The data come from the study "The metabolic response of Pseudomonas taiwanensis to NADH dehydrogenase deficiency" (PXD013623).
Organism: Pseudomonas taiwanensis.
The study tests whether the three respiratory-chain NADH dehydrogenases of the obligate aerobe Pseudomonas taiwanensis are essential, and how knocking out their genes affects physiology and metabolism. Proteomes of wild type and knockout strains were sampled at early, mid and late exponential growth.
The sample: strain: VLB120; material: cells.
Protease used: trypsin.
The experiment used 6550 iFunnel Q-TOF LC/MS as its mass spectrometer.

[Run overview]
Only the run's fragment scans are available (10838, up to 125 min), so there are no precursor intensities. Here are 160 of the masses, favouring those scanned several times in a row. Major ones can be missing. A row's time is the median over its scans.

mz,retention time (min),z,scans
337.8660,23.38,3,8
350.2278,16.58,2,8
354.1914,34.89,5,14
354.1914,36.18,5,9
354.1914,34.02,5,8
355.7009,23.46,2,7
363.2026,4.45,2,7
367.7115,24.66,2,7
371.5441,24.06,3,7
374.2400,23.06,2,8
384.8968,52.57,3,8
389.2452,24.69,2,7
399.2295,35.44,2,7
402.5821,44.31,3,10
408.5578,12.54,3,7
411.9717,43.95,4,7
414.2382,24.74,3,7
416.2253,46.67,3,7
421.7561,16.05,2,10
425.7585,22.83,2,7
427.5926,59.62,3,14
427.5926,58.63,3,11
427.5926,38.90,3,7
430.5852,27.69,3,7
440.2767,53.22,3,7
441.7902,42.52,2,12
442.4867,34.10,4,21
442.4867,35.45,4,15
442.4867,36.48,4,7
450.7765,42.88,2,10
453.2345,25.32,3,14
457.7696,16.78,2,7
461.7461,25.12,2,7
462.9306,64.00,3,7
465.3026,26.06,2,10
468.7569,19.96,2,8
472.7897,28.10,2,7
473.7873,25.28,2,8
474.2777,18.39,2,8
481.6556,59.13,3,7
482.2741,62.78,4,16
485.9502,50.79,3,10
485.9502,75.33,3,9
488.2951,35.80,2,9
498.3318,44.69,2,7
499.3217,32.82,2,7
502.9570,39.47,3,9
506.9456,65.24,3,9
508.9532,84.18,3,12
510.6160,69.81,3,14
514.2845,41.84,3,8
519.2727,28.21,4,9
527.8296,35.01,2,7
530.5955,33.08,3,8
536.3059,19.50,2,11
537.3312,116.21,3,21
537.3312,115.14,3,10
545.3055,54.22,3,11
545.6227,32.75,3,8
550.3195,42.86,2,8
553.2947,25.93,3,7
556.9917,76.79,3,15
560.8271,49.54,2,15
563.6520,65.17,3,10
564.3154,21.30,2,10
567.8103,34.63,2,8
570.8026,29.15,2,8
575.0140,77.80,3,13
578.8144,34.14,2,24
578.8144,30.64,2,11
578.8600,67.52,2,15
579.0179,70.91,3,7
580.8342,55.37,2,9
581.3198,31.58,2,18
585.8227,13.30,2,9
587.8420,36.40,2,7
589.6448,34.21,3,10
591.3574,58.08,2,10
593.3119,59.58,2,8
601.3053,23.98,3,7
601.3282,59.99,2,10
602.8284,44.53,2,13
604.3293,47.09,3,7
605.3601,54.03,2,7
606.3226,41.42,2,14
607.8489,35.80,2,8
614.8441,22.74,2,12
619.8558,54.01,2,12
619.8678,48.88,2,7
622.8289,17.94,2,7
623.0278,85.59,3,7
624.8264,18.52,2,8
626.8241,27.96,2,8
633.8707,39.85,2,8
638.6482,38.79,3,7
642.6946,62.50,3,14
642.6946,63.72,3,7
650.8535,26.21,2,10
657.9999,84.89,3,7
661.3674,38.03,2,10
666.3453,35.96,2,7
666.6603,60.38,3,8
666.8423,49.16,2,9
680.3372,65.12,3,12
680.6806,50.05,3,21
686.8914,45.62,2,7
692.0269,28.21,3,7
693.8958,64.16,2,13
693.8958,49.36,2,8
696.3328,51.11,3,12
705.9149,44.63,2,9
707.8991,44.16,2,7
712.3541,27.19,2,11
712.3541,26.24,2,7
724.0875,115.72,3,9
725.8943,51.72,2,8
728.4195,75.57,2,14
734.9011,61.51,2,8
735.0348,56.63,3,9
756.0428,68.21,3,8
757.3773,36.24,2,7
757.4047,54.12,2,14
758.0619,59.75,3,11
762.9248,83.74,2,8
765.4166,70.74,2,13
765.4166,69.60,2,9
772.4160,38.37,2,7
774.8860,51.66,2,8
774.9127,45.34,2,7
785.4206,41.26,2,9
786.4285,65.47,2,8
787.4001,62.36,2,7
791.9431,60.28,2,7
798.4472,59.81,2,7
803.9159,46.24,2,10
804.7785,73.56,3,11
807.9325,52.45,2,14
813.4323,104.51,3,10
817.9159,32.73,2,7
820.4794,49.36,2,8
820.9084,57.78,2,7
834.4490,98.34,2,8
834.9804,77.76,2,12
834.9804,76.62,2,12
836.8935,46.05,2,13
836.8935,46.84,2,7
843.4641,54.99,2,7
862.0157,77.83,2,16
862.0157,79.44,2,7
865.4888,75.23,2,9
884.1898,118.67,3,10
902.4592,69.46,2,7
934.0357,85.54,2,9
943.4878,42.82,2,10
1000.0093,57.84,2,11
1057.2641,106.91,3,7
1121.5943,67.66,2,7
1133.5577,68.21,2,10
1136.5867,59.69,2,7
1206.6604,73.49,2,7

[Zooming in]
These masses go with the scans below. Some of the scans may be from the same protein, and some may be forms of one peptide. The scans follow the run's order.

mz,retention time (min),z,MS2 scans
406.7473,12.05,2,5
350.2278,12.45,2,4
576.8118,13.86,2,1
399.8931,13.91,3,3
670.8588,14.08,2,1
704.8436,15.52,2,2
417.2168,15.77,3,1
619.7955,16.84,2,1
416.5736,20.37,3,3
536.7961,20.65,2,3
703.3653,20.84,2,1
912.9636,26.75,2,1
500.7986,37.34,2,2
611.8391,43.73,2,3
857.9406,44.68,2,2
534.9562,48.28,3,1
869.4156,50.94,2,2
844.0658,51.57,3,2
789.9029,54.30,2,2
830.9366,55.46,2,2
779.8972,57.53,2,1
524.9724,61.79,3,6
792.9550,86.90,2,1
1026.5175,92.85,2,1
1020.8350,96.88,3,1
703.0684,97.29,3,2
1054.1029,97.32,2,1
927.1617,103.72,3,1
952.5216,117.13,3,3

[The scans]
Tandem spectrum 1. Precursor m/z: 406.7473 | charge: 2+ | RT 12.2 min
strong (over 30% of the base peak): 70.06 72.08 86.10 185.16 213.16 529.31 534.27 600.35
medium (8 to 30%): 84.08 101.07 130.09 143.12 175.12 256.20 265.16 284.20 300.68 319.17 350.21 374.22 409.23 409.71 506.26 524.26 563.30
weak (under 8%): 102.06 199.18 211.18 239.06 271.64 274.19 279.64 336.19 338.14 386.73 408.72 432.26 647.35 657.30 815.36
Peptide call: VLAPISGR (high)
Labelled peaks: imm(P) (70.06); imm(V) (72.08); imm(L/I) (86.10); y1 (175.12); b2 (213.16); a3 (256.20); y5++ (265.16); b3 (284.20); y6++ (300.68); y3 (319.17); y5 (529.31); y6 (600.35)

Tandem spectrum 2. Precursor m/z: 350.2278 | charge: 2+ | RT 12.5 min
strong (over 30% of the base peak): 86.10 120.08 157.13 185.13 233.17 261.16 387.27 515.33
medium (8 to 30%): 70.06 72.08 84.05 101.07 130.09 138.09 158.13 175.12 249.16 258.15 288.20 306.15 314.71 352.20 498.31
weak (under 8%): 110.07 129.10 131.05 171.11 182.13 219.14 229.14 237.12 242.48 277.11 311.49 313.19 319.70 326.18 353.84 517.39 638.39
Peptide call: unassigned

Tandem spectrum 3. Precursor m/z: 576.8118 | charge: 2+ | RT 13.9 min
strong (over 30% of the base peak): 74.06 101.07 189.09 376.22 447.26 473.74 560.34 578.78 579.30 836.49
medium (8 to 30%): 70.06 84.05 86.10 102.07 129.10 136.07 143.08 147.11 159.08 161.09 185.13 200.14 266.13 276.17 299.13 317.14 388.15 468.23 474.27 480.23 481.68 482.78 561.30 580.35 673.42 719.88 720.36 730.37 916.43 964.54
Peptide call: TSQYLLATQK (very high)
Labelled peaks: a1 (74.06); imm(Q-NH3) (84.05); imm(L/I) (86.10); imm(Q) (101.07); imm(Q) 13C (102.07); y1-H2O (129.10); imm(Y) (136.07); y1 (147.11); a2 (161.09); internal-LA (185.13); b2 (189.09); b3-H2O (299.13); b3 (317.14); y3 (376.22); y4 (447.26); y8++ (482.78); y5 (560.34); y6 (673.42); y7 (836.49); y8 (964.54)

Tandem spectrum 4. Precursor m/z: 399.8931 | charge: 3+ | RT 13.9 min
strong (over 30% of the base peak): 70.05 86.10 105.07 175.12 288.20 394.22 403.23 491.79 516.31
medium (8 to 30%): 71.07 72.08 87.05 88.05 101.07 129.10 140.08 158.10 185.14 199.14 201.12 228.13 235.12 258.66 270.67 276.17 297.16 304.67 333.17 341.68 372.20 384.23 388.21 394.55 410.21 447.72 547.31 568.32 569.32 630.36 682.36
Peptide call: SQRPVNLDLR (very high)
Labelled peaks: imm(V) (72.08); imm(L/I) (86.10); imm(N) (87.05); imm(Q) (101.07); y1 (175.12); internal-NL (228.13); y4++ (258.66); y7+++ (276.17); y2 (288.20); b6-NH3++ (333.17); b6++ (341.68); b3 (372.20); parent-NH3+++ (394.22); y3 (403.23); y8++ (491.79); y4 (516.31); y9-NH3++ (547.31); b5 (568.32); y5 (630.36); b6 (682.36)

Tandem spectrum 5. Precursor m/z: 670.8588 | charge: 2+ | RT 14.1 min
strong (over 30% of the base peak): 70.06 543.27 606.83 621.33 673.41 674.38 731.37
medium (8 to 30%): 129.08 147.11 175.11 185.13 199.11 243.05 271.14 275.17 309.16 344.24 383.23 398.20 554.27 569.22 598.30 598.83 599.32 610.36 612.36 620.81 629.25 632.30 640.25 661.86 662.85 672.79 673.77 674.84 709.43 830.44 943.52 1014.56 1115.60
Peptide call: GAPTALVVNQENK (very high)
Labelled peaks: imm(P) (70.06); y1 (147.11); b4-H2O (309.16); internal-PTAL (383.23); b5 (398.20); y11++ (606.83); b7 (610.36); y5 (632.30); parent-H2O++ (661.86); b8 (709.43); y6 (731.37); y7 (830.44); y8 (943.52); y9 (1014.56); y10 (1115.60)

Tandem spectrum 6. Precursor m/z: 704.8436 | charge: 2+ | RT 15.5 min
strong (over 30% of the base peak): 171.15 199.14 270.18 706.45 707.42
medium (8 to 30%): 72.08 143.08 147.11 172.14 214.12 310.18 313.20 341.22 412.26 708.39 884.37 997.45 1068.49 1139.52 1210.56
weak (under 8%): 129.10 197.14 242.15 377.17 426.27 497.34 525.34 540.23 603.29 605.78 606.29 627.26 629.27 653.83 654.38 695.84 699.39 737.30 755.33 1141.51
Peptide call: VVAAAIEQSYDDK (very high)
Labelled peaks: imm(V) (72.08); internal-AA (143.08); y1 (147.11); a2 (171.15); b2 (199.14); internal-AAA (214.12); internal-VAA (242.15); b3 (270.18); b4 (341.22); y3 (377.17); b5 (412.26); a6 (497.34); b6 (525.34); y4 (540.23); y11++ (605.78); y5 (627.26); b7 (654.38); parent-H2O++ (695.84); y6 (755.33); y7 (884.37); y8 (997.45); y9 (1068.49); y10 (1139.52); y11 (1210.56)

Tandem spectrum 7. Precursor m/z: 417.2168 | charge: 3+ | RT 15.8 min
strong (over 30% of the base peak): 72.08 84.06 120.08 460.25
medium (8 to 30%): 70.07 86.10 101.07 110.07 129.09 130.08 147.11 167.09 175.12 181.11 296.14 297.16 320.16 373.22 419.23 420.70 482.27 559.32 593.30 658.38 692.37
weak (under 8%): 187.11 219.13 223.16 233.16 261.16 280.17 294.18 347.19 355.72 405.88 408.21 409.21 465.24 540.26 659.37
Peptide call: no confident match
Some peaks fit a peptide that may have been co-isolated: HIDVQVVSPTR (3+), giving y1 (175.12); y3 (373.22); y4 (460.25); b4 (465.24); y5 (559.32); b5 (593.30); b6 (692.37)

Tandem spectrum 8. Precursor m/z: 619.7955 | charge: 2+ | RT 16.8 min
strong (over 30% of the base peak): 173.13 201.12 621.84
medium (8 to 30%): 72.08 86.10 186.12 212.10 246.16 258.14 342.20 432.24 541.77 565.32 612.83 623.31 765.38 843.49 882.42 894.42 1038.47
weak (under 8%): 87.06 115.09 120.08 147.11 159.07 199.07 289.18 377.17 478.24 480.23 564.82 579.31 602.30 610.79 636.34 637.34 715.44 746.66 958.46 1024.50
Peptide call: SLGSEEGFGEVK (very high)
Labelled peaks: imm(V) (72.08); imm(L/I) (86.10); imm(F) (120.08); y1 (147.11); a2 (173.13); b2 (201.12); b3 (258.14); y4 (432.24); y5 (579.31); parent-H2O++ (610.79); y6 (636.34); y7 (765.38); y8 (894.42); y10 (1038.47)

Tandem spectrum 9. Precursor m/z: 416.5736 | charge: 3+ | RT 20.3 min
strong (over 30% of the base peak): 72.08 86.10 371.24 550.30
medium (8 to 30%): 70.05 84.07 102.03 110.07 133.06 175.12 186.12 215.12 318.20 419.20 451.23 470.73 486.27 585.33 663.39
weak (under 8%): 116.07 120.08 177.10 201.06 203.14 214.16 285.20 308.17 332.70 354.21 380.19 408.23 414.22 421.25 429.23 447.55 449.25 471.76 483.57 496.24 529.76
Peptide call: LEHAVIVDPVR (very high)
Labelled peaks: imm(V) (72.08); imm(L/I) (86.10); imm(H) (110.07); y1 (175.12); y3++ (186.12); y3-NH3 (354.21); y3 (371.24); b3 (380.19); b4 (451.23); y4 (486.27); b5 (550.30); y5 (585.33); b6 (663.39)

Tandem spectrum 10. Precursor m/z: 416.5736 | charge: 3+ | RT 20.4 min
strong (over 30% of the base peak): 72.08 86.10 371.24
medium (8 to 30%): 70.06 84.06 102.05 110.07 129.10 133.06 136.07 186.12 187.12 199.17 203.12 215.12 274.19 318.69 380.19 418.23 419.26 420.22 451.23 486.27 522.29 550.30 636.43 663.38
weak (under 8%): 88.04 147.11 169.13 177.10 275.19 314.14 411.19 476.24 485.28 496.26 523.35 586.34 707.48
The same precursor as scan 9 and at about the same time. The peaks in common include scan 9's b3, b4, b5, b6, y3, y3++ and y4.
Peptide call: LEHAVIVDPVR (very high)
Labelled peaks: imm(P) (70.06); imm(V) (72.08); imm(L/I) (86.10); imm(D) (88.04); imm(E) (102.05); imm(H) (110.07); y3++ (186.12); y2 (274.19); y3 (371.24); b3 (380.19); b4 (451.23); y4 (486.27); b5 (550.30); b6 (663.38)

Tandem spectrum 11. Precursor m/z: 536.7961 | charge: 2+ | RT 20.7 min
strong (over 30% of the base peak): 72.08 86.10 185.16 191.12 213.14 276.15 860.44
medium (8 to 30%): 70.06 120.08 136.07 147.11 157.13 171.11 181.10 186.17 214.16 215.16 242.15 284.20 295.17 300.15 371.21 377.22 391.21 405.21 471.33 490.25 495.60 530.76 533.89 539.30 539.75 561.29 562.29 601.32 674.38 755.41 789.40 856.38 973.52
Peptide call: VLADLAVN(+0.98)EK (very high)
Labelled peaks: imm(V) (72.08); imm(L/I) (86.10); y1 (147.11); internal-AV (171.11); a2 (185.16); y2 (276.15); b3 (284.20); internal-LAD (300.15); y4 (490.25); y5 (561.29); y6 (674.38); y7 (789.40); y8 (860.44); y9 (973.52)

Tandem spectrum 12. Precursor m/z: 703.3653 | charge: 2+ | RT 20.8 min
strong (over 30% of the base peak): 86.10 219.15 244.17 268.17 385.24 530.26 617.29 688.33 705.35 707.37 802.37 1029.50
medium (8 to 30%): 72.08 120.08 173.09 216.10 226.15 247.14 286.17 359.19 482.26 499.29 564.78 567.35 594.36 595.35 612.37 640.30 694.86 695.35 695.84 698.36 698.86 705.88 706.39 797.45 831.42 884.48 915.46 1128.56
Peptide call: VFTNINSATVDPK (high)
Labelled peaks: imm(V) (72.08); imm(L/I) (86.10); imm(F) (120.08); a2 (219.15); y2 (244.17); b2 (247.14); y3 (359.19); parent-NH3++ (694.86); y8 (831.42)

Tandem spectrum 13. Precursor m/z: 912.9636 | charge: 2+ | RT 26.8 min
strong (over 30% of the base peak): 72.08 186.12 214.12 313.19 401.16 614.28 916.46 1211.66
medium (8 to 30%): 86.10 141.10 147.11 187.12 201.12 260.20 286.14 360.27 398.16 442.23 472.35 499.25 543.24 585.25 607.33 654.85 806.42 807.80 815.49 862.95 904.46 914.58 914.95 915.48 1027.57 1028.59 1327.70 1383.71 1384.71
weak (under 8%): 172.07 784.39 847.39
Peptide call: NVVEGDPSPDGQGTLVIK (very high)
Labelled peaks: imm(V) (72.08); imm(L/I) (86.10); y1 (147.11); a2 (186.12); b2 (214.12); y2 (260.20); b3 (313.19); internal-VEGD (401.16); b4 (442.23); y4 (472.35); b5 (499.25); b6 (614.28); y13-H2O++ (654.85); y16++ (806.42); y8 (815.49); parent-NH3++ (904.46); y10 (1027.57); y12 (1211.66); y14 (1383.71); y14 13C (1384.71)

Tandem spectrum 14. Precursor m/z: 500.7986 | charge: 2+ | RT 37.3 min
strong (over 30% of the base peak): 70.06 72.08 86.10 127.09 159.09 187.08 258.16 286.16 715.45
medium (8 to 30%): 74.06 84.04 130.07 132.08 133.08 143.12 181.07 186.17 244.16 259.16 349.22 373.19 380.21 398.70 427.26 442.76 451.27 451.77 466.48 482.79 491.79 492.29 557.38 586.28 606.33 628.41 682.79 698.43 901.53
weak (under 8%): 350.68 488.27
Peptide call: VWSAGLVIR (very high)
Labelled peaks: imm(V) (72.08); imm(L/I) (86.10); imm(W) (159.09); b2 (286.16); y7-H2O++ (349.22); b3 (373.19); y8++ (451.27); y8++ 13C (451.77); parent-H2O++ (491.79); parent-NH3++ (492.29); y5 (557.38); y6 (628.41); y7 (715.45); y8 (901.53)

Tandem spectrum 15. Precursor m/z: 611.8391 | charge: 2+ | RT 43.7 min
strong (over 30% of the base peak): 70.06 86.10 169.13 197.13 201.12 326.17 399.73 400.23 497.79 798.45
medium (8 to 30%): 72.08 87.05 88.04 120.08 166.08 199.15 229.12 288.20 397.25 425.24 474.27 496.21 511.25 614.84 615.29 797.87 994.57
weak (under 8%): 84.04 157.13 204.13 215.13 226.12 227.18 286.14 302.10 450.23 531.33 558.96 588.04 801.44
Peptide call: DLPVPQVADLR (very high)
Labelled peaks: imm(P) (70.06); imm(V) (72.08); imm(Q-NH3) (84.04); imm(L/I) (86.10); a1 (88.04); internal-PV-CO (169.13); internal-PV (197.13); a2 (201.12); internal-PQ (226.12); b2 (229.12); internal-VAD (286.14); y2 (288.20); b3 (326.17); a4 (397.25); y7++ (399.73); b4 (425.24); y4 (474.27); y9++ (497.79); internal-PQVAD (511.25); y7 (798.45); y9 (994.57)

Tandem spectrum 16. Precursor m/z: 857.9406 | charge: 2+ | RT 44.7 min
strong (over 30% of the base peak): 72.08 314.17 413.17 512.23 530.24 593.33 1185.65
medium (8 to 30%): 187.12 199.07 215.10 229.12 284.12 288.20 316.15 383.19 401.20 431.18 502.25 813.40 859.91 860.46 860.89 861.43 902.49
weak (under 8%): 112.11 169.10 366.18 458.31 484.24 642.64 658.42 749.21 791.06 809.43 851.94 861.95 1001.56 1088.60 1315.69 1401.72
Peptide call: VDVSEPSVEDTVGILR (very high)
Labelled peaks: imm(V) (72.08); b2 (215.10); internal-VE (229.12); y2 (288.20); b3 (314.17); internal-VSE (316.15); b4-H2O (383.19); b4 (401.20); internal-DVSE (431.18); y4 (458.31); a5 (502.25); b5-H2O (512.23); b5 (530.24); y11++ (593.33); y6 (658.42); b8 (813.40); y8 (902.49); y9 (1001.56); y10 (1088.60); y11 (1185.65); y13 (1401.72)

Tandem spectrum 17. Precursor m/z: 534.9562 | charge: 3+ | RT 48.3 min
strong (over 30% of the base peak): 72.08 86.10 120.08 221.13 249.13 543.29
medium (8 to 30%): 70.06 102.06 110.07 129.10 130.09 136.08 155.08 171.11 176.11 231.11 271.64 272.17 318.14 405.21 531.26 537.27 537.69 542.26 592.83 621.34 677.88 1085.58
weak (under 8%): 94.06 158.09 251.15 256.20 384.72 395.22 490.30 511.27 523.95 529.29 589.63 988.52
Peptide call: FTLGVPGYLIHGSNK (very high)
Labelled peaks: imm(V) (72.08); imm(L/I) (86.10); imm(H) (110.07); imm(F) (120.08); y1-H2O (129.10); y1-NH3 (130.09); imm(Y) (136.08); internal-PG (155.08); internal-LG (171.11); a2 (221.13); b2-H2O (231.11); b2 (249.13); y5++ (271.64); internal-PGY (318.14); y7++ (384.72); y4 (405.21); parent-NH3+++ (529.29); y5 (542.26); y10++ (543.29); y11++ (592.83); y12++ (621.34); y13++ (677.88); y9 (988.52); y10 (1085.58)

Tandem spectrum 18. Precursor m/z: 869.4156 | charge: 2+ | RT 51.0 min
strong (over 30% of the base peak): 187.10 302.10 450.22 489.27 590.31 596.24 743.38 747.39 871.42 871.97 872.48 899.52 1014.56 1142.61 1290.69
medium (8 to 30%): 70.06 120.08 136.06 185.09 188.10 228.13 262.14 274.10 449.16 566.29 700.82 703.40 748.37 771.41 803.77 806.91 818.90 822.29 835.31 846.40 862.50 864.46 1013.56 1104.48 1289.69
Peptide call: DGEFFENPVLTGAVDK (very high)
Labelled peaks: imm(P) (70.06); imm(F) (120.08); internal-GAV (228.13); y2 (262.14); a3 (274.10); b3 (302.10); b4 (449.16); y5 (489.27); y6 (590.31); b5 (596.24); y7 (703.40); b7-NH3 (822.29); y9 (899.52); y10 (1013.56); y11 (1142.61); y12 (1289.69); y12 13C (1290.69)

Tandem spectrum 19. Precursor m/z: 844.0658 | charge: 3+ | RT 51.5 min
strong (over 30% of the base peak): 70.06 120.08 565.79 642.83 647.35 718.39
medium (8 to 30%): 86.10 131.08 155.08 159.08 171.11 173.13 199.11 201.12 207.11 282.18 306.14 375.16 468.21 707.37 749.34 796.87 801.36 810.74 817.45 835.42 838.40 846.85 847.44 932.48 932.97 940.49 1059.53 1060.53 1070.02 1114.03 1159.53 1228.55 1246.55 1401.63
Peptide call: SAFSFQGHPEASPGPTDVAPLFDR (high)
Labelled peaks: imm(P) (70.06); imm(L/I) (86.10); imm(F) (120.08); a2 (131.08); internal-PG (155.08); b2 (159.08); internal-VA (171.11); internal-PT (199.11); b3 (306.14); b4-H2O (375.16); internal-PGPTD (468.21); y10++ (565.79); y12++ (642.83); y5 (647.35); y6 (718.39); b15++ (749.34); y7 (817.45); parent-NH3+++ (838.40); y8 (932.48); b11 (1159.53); b12-H2O (1228.55); b12 (1246.55)

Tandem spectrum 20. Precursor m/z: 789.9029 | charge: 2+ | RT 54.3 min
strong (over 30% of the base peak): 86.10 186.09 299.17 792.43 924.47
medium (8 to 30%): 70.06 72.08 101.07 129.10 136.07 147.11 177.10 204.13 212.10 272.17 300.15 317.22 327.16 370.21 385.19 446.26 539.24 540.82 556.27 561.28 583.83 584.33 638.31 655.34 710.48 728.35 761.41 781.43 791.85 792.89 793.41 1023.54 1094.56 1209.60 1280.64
Peptide call: ANLADAVYSLDEIGK (very high)
Labelled peaks: imm(V) (72.08); imm(L/I) (86.10); y1-H2O (129.10); imm(Y) (136.07); y1 (147.11); b2 (186.09); y2 (204.13); b3 (299.17); internal-LAD (300.15); y3 (317.22); b4 (370.21); y4 (446.26); b6-NH3 (539.24); b6 (556.27); y5 (561.28); b7-NH3 (638.31); b7 (655.34); y7 (761.41); y8 (924.47); y9 (1023.54); y10 (1094.56); y11 (1209.60); y12 (1280.64)

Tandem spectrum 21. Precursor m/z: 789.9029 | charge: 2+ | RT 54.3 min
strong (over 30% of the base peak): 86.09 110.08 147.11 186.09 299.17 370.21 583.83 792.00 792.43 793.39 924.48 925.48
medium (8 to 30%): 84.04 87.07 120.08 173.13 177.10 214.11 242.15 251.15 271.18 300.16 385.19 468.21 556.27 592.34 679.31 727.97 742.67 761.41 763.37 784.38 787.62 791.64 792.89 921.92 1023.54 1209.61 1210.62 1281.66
The same precursor as scan 20 and at about the same time. Shared peaks include that scan's b3, b4, b6, y1, y7, y8, y9 and y11.
Peptide call: ANLADAVYSLDEIGK (high)
Labelled peaks: imm(L/I) (86.09); y1 (147.11); a3 (271.18); b3 (299.17); b4 (370.21); b5-NH3 (468.21); b6 (556.27); y7 (761.41); y8 (924.48); y8 13C (925.48); y9 (1023.54); y11 (1209.61); y11 13C (1210.62)

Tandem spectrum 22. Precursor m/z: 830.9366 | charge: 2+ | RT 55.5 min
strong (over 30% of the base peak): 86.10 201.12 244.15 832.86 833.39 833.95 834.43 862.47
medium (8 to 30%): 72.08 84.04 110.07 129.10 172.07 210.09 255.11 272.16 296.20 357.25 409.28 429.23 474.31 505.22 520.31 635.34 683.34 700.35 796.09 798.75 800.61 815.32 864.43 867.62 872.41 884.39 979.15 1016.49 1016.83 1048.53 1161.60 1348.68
Peptide call: VTLDALDAGAVDYLPK (very high)
Labelled peaks: imm(V) (72.08); imm(L/I) (86.10); b2 (201.12); b3-H2O (296.20); y3 (357.25); b4 (429.23); y4 (520.31); y5 (635.34); y8 (862.47); y10 (1048.53); y11 (1161.60)

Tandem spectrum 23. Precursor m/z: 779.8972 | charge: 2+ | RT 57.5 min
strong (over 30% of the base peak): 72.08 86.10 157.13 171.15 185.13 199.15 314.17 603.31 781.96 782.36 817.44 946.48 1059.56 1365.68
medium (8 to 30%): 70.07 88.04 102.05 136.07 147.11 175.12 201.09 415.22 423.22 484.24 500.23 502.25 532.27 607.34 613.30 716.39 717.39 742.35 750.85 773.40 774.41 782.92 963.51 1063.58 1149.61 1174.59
Peptide call: LAEADLETLADELR (very high)
Labelled peaks: imm(L/I) (86.10); imm(D) (88.04); imm(E) (102.05); a2 (157.13); y1 (175.12); b2 (185.13); internal-AE (201.09); b3 (314.17); internal-ETLA (415.22); b5 (500.23); y4 (532.27); y5 (603.31); y6 (716.39); b7 (742.35); y7 (817.44); y8 (946.48); y9 (1059.56); y10 (1174.59)

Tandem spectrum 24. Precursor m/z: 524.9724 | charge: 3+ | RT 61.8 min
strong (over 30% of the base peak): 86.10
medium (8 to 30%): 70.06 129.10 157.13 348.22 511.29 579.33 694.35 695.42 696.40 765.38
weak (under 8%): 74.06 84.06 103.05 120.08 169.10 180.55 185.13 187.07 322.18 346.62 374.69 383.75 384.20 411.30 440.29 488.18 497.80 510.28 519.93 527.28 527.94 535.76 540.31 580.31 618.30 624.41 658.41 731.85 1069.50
Peptide call: TKPAILALADGSIFR (high)
Labelled peaks: a1 (74.06); imm(L/I) (86.10); imm(F) (120.08); internal-AI-CO (157.13); internal-PA (169.10); internal-AI (185.13); internal-AD (187.07); y2 (322.18); b7++ (348.22); internal-ILAL (411.30); b9++ (440.29); b10++ (497.80); y5 (579.33); b6 (624.41); y6 (694.35); y7 (765.38)

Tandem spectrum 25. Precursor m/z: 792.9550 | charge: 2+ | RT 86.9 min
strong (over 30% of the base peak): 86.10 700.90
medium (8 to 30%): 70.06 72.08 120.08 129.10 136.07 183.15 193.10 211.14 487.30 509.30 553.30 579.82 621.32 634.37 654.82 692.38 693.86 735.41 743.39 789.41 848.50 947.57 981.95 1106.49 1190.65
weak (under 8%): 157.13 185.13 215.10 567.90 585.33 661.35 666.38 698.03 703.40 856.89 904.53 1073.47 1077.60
Peptide call: ALPLNEVLTFLQAR (very high)
Labelled peaks: imm(P) (70.06); imm(V) (72.08); imm(L/I) (86.10); imm(F) (120.08); a2 (157.13); internal-LP-CO (183.15); b2 (185.13); internal-LP (211.14); y4 (487.30); internal-PLNEV (553.30); b6-NH3 (621.32); y5 (634.37); internal-PLNEVL (666.38); y12-NH3++ (692.38); y12++ (700.90); y6 (735.41); y7 (848.50); y8 (947.57); y10 (1190.65)

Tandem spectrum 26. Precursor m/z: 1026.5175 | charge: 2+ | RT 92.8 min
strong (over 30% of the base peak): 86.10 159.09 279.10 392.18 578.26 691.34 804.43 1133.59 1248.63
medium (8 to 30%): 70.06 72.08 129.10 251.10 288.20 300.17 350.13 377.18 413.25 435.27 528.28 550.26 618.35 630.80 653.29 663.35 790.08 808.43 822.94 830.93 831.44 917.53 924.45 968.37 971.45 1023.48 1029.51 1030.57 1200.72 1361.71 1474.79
Peptide call: DYLWIIDPLDGTTNFLR (very high)
Labelled peaks: imm(P) (70.06); imm(L/I) (86.10); imm(W) (159.09); a2 (251.10); b2 (279.10); y2 (288.20); internal-LW (300.17); b3 (392.18); internal-LWI (413.25); y3 (435.27); internal-WIID (528.28); a4 (550.26); b4 (578.26); a5 (663.35); b5 (691.34); b6 (804.43); y7 (808.43); y14++ (830.93); y14++ 13C (831.44); y10 (1133.59); y11 (1248.63); y12 (1361.71); y13 (1474.79)

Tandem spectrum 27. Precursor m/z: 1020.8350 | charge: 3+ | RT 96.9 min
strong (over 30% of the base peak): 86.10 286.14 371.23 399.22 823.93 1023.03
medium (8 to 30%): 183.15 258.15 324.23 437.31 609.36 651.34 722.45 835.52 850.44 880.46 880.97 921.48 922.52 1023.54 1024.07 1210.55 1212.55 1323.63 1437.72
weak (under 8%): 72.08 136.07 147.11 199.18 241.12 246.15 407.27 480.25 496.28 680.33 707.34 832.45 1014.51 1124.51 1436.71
Peptide call: VSAAYNLIVDSVAEYTADSAVAGLEAAYAR (high)
Labelled peaks: imm(V) (72.08); imm(L/I) (86.10); imm(Y) (136.07); y2 (246.15); b3 (258.15); y4 (480.25); y6 (680.33); b8 (832.45); y8 (850.44); y9 (921.48); y28++ (1437.72)

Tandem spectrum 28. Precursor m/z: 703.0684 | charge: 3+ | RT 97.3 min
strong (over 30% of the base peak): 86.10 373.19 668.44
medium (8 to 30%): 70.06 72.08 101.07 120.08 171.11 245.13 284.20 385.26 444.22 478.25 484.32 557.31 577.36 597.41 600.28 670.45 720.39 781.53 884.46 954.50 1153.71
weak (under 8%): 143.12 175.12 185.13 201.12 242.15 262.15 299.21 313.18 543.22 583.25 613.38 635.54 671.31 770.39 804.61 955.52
Peptide call: GIIWNDALAPFQIALVPLR (very high)
Labelled peaks: imm(P) (70.06); imm(V) (72.08); imm(L/I) (86.10); imm(Q) (101.07); imm(F) (120.08); a2 (143.12); b2 (171.11); y1 (175.12); internal-AL (185.13); internal-QI (242.15); internal-PF (245.13); b3 (284.20); y5++ (299.21); internal-QIA (313.18); internal-PFQ (373.19); y3 (385.26); internal-APFQ (444.22); y4 (484.32); internal-PFQIA (557.31); y10++ (577.36); y5 (597.41); y6 (668.44); b7 (770.39); y7 (781.53); b9 (954.50); y10 (1153.71)

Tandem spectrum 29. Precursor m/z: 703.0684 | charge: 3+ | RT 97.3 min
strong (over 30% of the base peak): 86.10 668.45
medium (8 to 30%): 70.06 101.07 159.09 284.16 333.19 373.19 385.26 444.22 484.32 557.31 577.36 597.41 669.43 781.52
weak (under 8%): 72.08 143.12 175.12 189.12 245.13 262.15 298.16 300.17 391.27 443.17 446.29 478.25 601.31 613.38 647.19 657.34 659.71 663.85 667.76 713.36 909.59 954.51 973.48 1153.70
The same precursor as scan 28 and at about the same time. Recurring here: scan 28's y1, y3, y4, y5, y6, y7, y10 and y10++.
Peptide call: GIIWNDALAPFQIALVPLR (high)
Labelled peaks: imm(P) (70.06); imm(V) (72.08); imm(L/I) (86.10); imm(Q) (101.07); a2 (143.12); imm(W) (159.09); y1 (175.12); internal-PF (245.13); internal-PFQ (373.19); y3 (385.26); y7++ (391.27); internal-APFQ (444.22); y4 (484.32); internal-PFQIA (557.31); y10++ (577.36); y5 (597.41); y6 (668.45); y7 (781.52); y8 (909.59); b9 (954.51); y10 (1153.70)

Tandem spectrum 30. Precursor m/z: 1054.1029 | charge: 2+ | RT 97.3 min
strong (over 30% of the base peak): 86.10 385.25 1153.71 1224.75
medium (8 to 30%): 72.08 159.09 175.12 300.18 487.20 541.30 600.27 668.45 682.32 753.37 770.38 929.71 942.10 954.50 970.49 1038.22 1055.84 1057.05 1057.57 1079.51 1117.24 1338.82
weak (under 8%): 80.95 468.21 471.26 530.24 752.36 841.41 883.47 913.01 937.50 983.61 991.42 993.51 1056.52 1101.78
Same neutral mass as scan 28, in a different charge state and at about the same time. Shared peaks include scan 28's b7, b9, y1, y3, y6 and y10.
Peptide call: GIIWNDALAPFQIALVPLR (high)
Labelled peaks: imm(V) (72.08); imm(L/I) (86.10); imm(W) (159.09); y1 (175.12); y3 (385.25); y6 (668.45); b6-NH3 (682.32); b7-H2O (752.36); b7-NH3 (753.37); b7 (770.38); b8 (883.47); b9 (954.50); y10 (1153.71); y11 (1224.75)

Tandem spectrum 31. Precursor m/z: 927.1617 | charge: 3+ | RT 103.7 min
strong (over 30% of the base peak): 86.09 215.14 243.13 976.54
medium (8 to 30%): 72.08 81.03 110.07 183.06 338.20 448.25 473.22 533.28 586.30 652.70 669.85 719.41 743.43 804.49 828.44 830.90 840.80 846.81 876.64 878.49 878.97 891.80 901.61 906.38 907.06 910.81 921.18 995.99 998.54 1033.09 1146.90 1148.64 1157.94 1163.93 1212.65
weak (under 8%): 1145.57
Peptide call: EILETEIPVFGIC(+57.02)LGHQLLALASGAK (low)
Labelled peaks: imm(V) (72.08); imm(H) (110.07); a2 (215.14); b2 (243.13); internal-LETE (473.22); b5 (586.30); b7 (828.44); y17++ (878.49); parent-H2O+++ (921.18); y19++ (976.54); y20++ (1033.09); y12-NH3 (1148.64); y23++ (1212.65)

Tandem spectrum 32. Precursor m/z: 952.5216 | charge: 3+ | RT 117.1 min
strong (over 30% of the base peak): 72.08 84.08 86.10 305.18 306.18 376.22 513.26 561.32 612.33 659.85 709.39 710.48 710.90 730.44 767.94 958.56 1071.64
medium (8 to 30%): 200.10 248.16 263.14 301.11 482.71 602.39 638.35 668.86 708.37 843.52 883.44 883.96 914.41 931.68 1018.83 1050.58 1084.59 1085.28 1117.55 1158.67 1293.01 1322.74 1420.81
Peptide call: IVDGQVPDLLAQSVVYSLDLGALLAGTK (very high)
Labelled peaks: imm(V) (72.08); imm(K-NH3) (84.08); imm(L/I) (86.10); internal-AQ (200.10); y2 (248.16); internal-VY (263.14); internal-DGQ (301.11); y3 (305.18); y4 (376.22); b5 (513.26); y6 (602.39); b6 (612.33); internal-PDLLAQ (638.35); b7 (709.39); y14++ (710.90); y8 (730.44); y9 (843.52); y10 (958.56); b10 (1050.58); y11 (1071.64); y12 (1158.67); y14 (1420.81)

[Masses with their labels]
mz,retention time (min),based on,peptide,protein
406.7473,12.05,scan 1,VLAPISGR,ttgA
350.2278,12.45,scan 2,unassigned,-
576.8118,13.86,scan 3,TSQYLLATQK,proS
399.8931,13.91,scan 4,SQRPVNLDLR,sdhC
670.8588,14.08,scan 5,GAPTALVVNQENK,ttgA
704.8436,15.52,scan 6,VVAAAIEQSYDDK,proS
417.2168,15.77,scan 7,unassigned,-
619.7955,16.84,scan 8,SLGSEEGFGEVK,sdhC
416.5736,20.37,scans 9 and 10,LEHAVIVDPVR,Inositol-1-monophosphatase (A0ABR6V4B7)
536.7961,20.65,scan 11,VLADLAVN(+0.98)EK,rplT
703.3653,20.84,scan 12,VFTNINSATVDPK,dcd
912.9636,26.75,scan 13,NVVEGDPSPDGQGTLVIK,proS
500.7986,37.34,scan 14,VWSAGLVIR,carA
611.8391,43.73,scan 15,DLPVPQVADLR,proS
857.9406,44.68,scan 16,VDVSEPSVEDTVGILR,clpA
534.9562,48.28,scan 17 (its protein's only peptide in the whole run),FTLGVPGYLIHGSNK,"L,D-transpeptidase family protein (A0ABR6V8M9) (rests on one peptide)"
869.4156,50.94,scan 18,DGEFFENPVLTGAVDK,gpmI
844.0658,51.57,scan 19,SAFSFQGHPEASPGPTDVAPLFDR,carA
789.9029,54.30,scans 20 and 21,ANLADAVYSLDEIGK,cheB
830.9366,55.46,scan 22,VTLDALDAGAVDYLPK,cheB
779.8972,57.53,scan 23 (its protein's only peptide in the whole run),LAEADLETLADELR,dxs (rests on one peptide)
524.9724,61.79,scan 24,TKPAILALADGSIFR,carA
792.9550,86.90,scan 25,ALPLNEVLTFLQAR,proS
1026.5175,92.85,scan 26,DYLWIIDPLDGTTNFLR,Inositol-1-monophosphatase (A0ABR6V4B7)
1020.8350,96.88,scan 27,VSAAYNLIVDSVAEYTADSAVAGLEAAYAR,-
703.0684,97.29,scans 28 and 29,GIIWNDALAPFQIALVPLR,proS
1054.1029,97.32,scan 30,GIIWNDALAPFQIALVPLR,proS
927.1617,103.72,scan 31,EILETEIPVFGIC(+57.02)LGHQLLALASGAK (uncertain),"carA, if the peptide is right"
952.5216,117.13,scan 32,IVDGQVPDLLAQSVVYSLDLGALLAGTK,clpA

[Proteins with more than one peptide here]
- Scans 1 and 5: 2 peptides of Toluene efflux RND transporter periplasmic adaptor subunit TtgA (ttgA, A0ABR6V9I9). These scans cover residues 159-166 and 303-315 of its 384 residues.
- Scans 3, 6, 13, 15, 25, 28, 29 and 30: 6 peptides of Proline--tRNA ligase (proS, A0A7L9GGE4). These scans cover residues 3-12, 376-404, 449-480 and 555-568 of its 571 residues.
- Scans 4 and 8: 2 peptides of Succinate dehydrogenase cytochrome b556 subunit (sdhC, A0A7L9GF14). These scans cover residues 7-16 and 51-62 of its 128 residues.
- Scans 9, 10 and 26: 2 peptides of Inositol-1-monophosphatase (HU747_06970, A0ABR6V4B7). These scans cover residues 81-97 and 114-124 of its 272 residues.
- Scans 14, 19 and 24: 3 peptides of Carbamoyl phosphate synthase small chain (carA, A0A7L9GN77). These scans cover residues 2-16, 75-83 and 346-369 of its 378 residues. Scan 31 may belong here too.
- Scans 16 and 32: 2 peptides of ATP-dependent Clp protease ATP-binding subunit ClpA (clpA, A0ABR6V178). These scans cover residues 235-262 and 348-363 of its 756 residues.
- Scans 20, 21 and 22: 2 peptides of Protein-glutamate methylesterase/protein-glutamine glutaminase (cheB, A0ABR6VA62). These scans cover residues 91-106 and 356-370 of its 377 residues.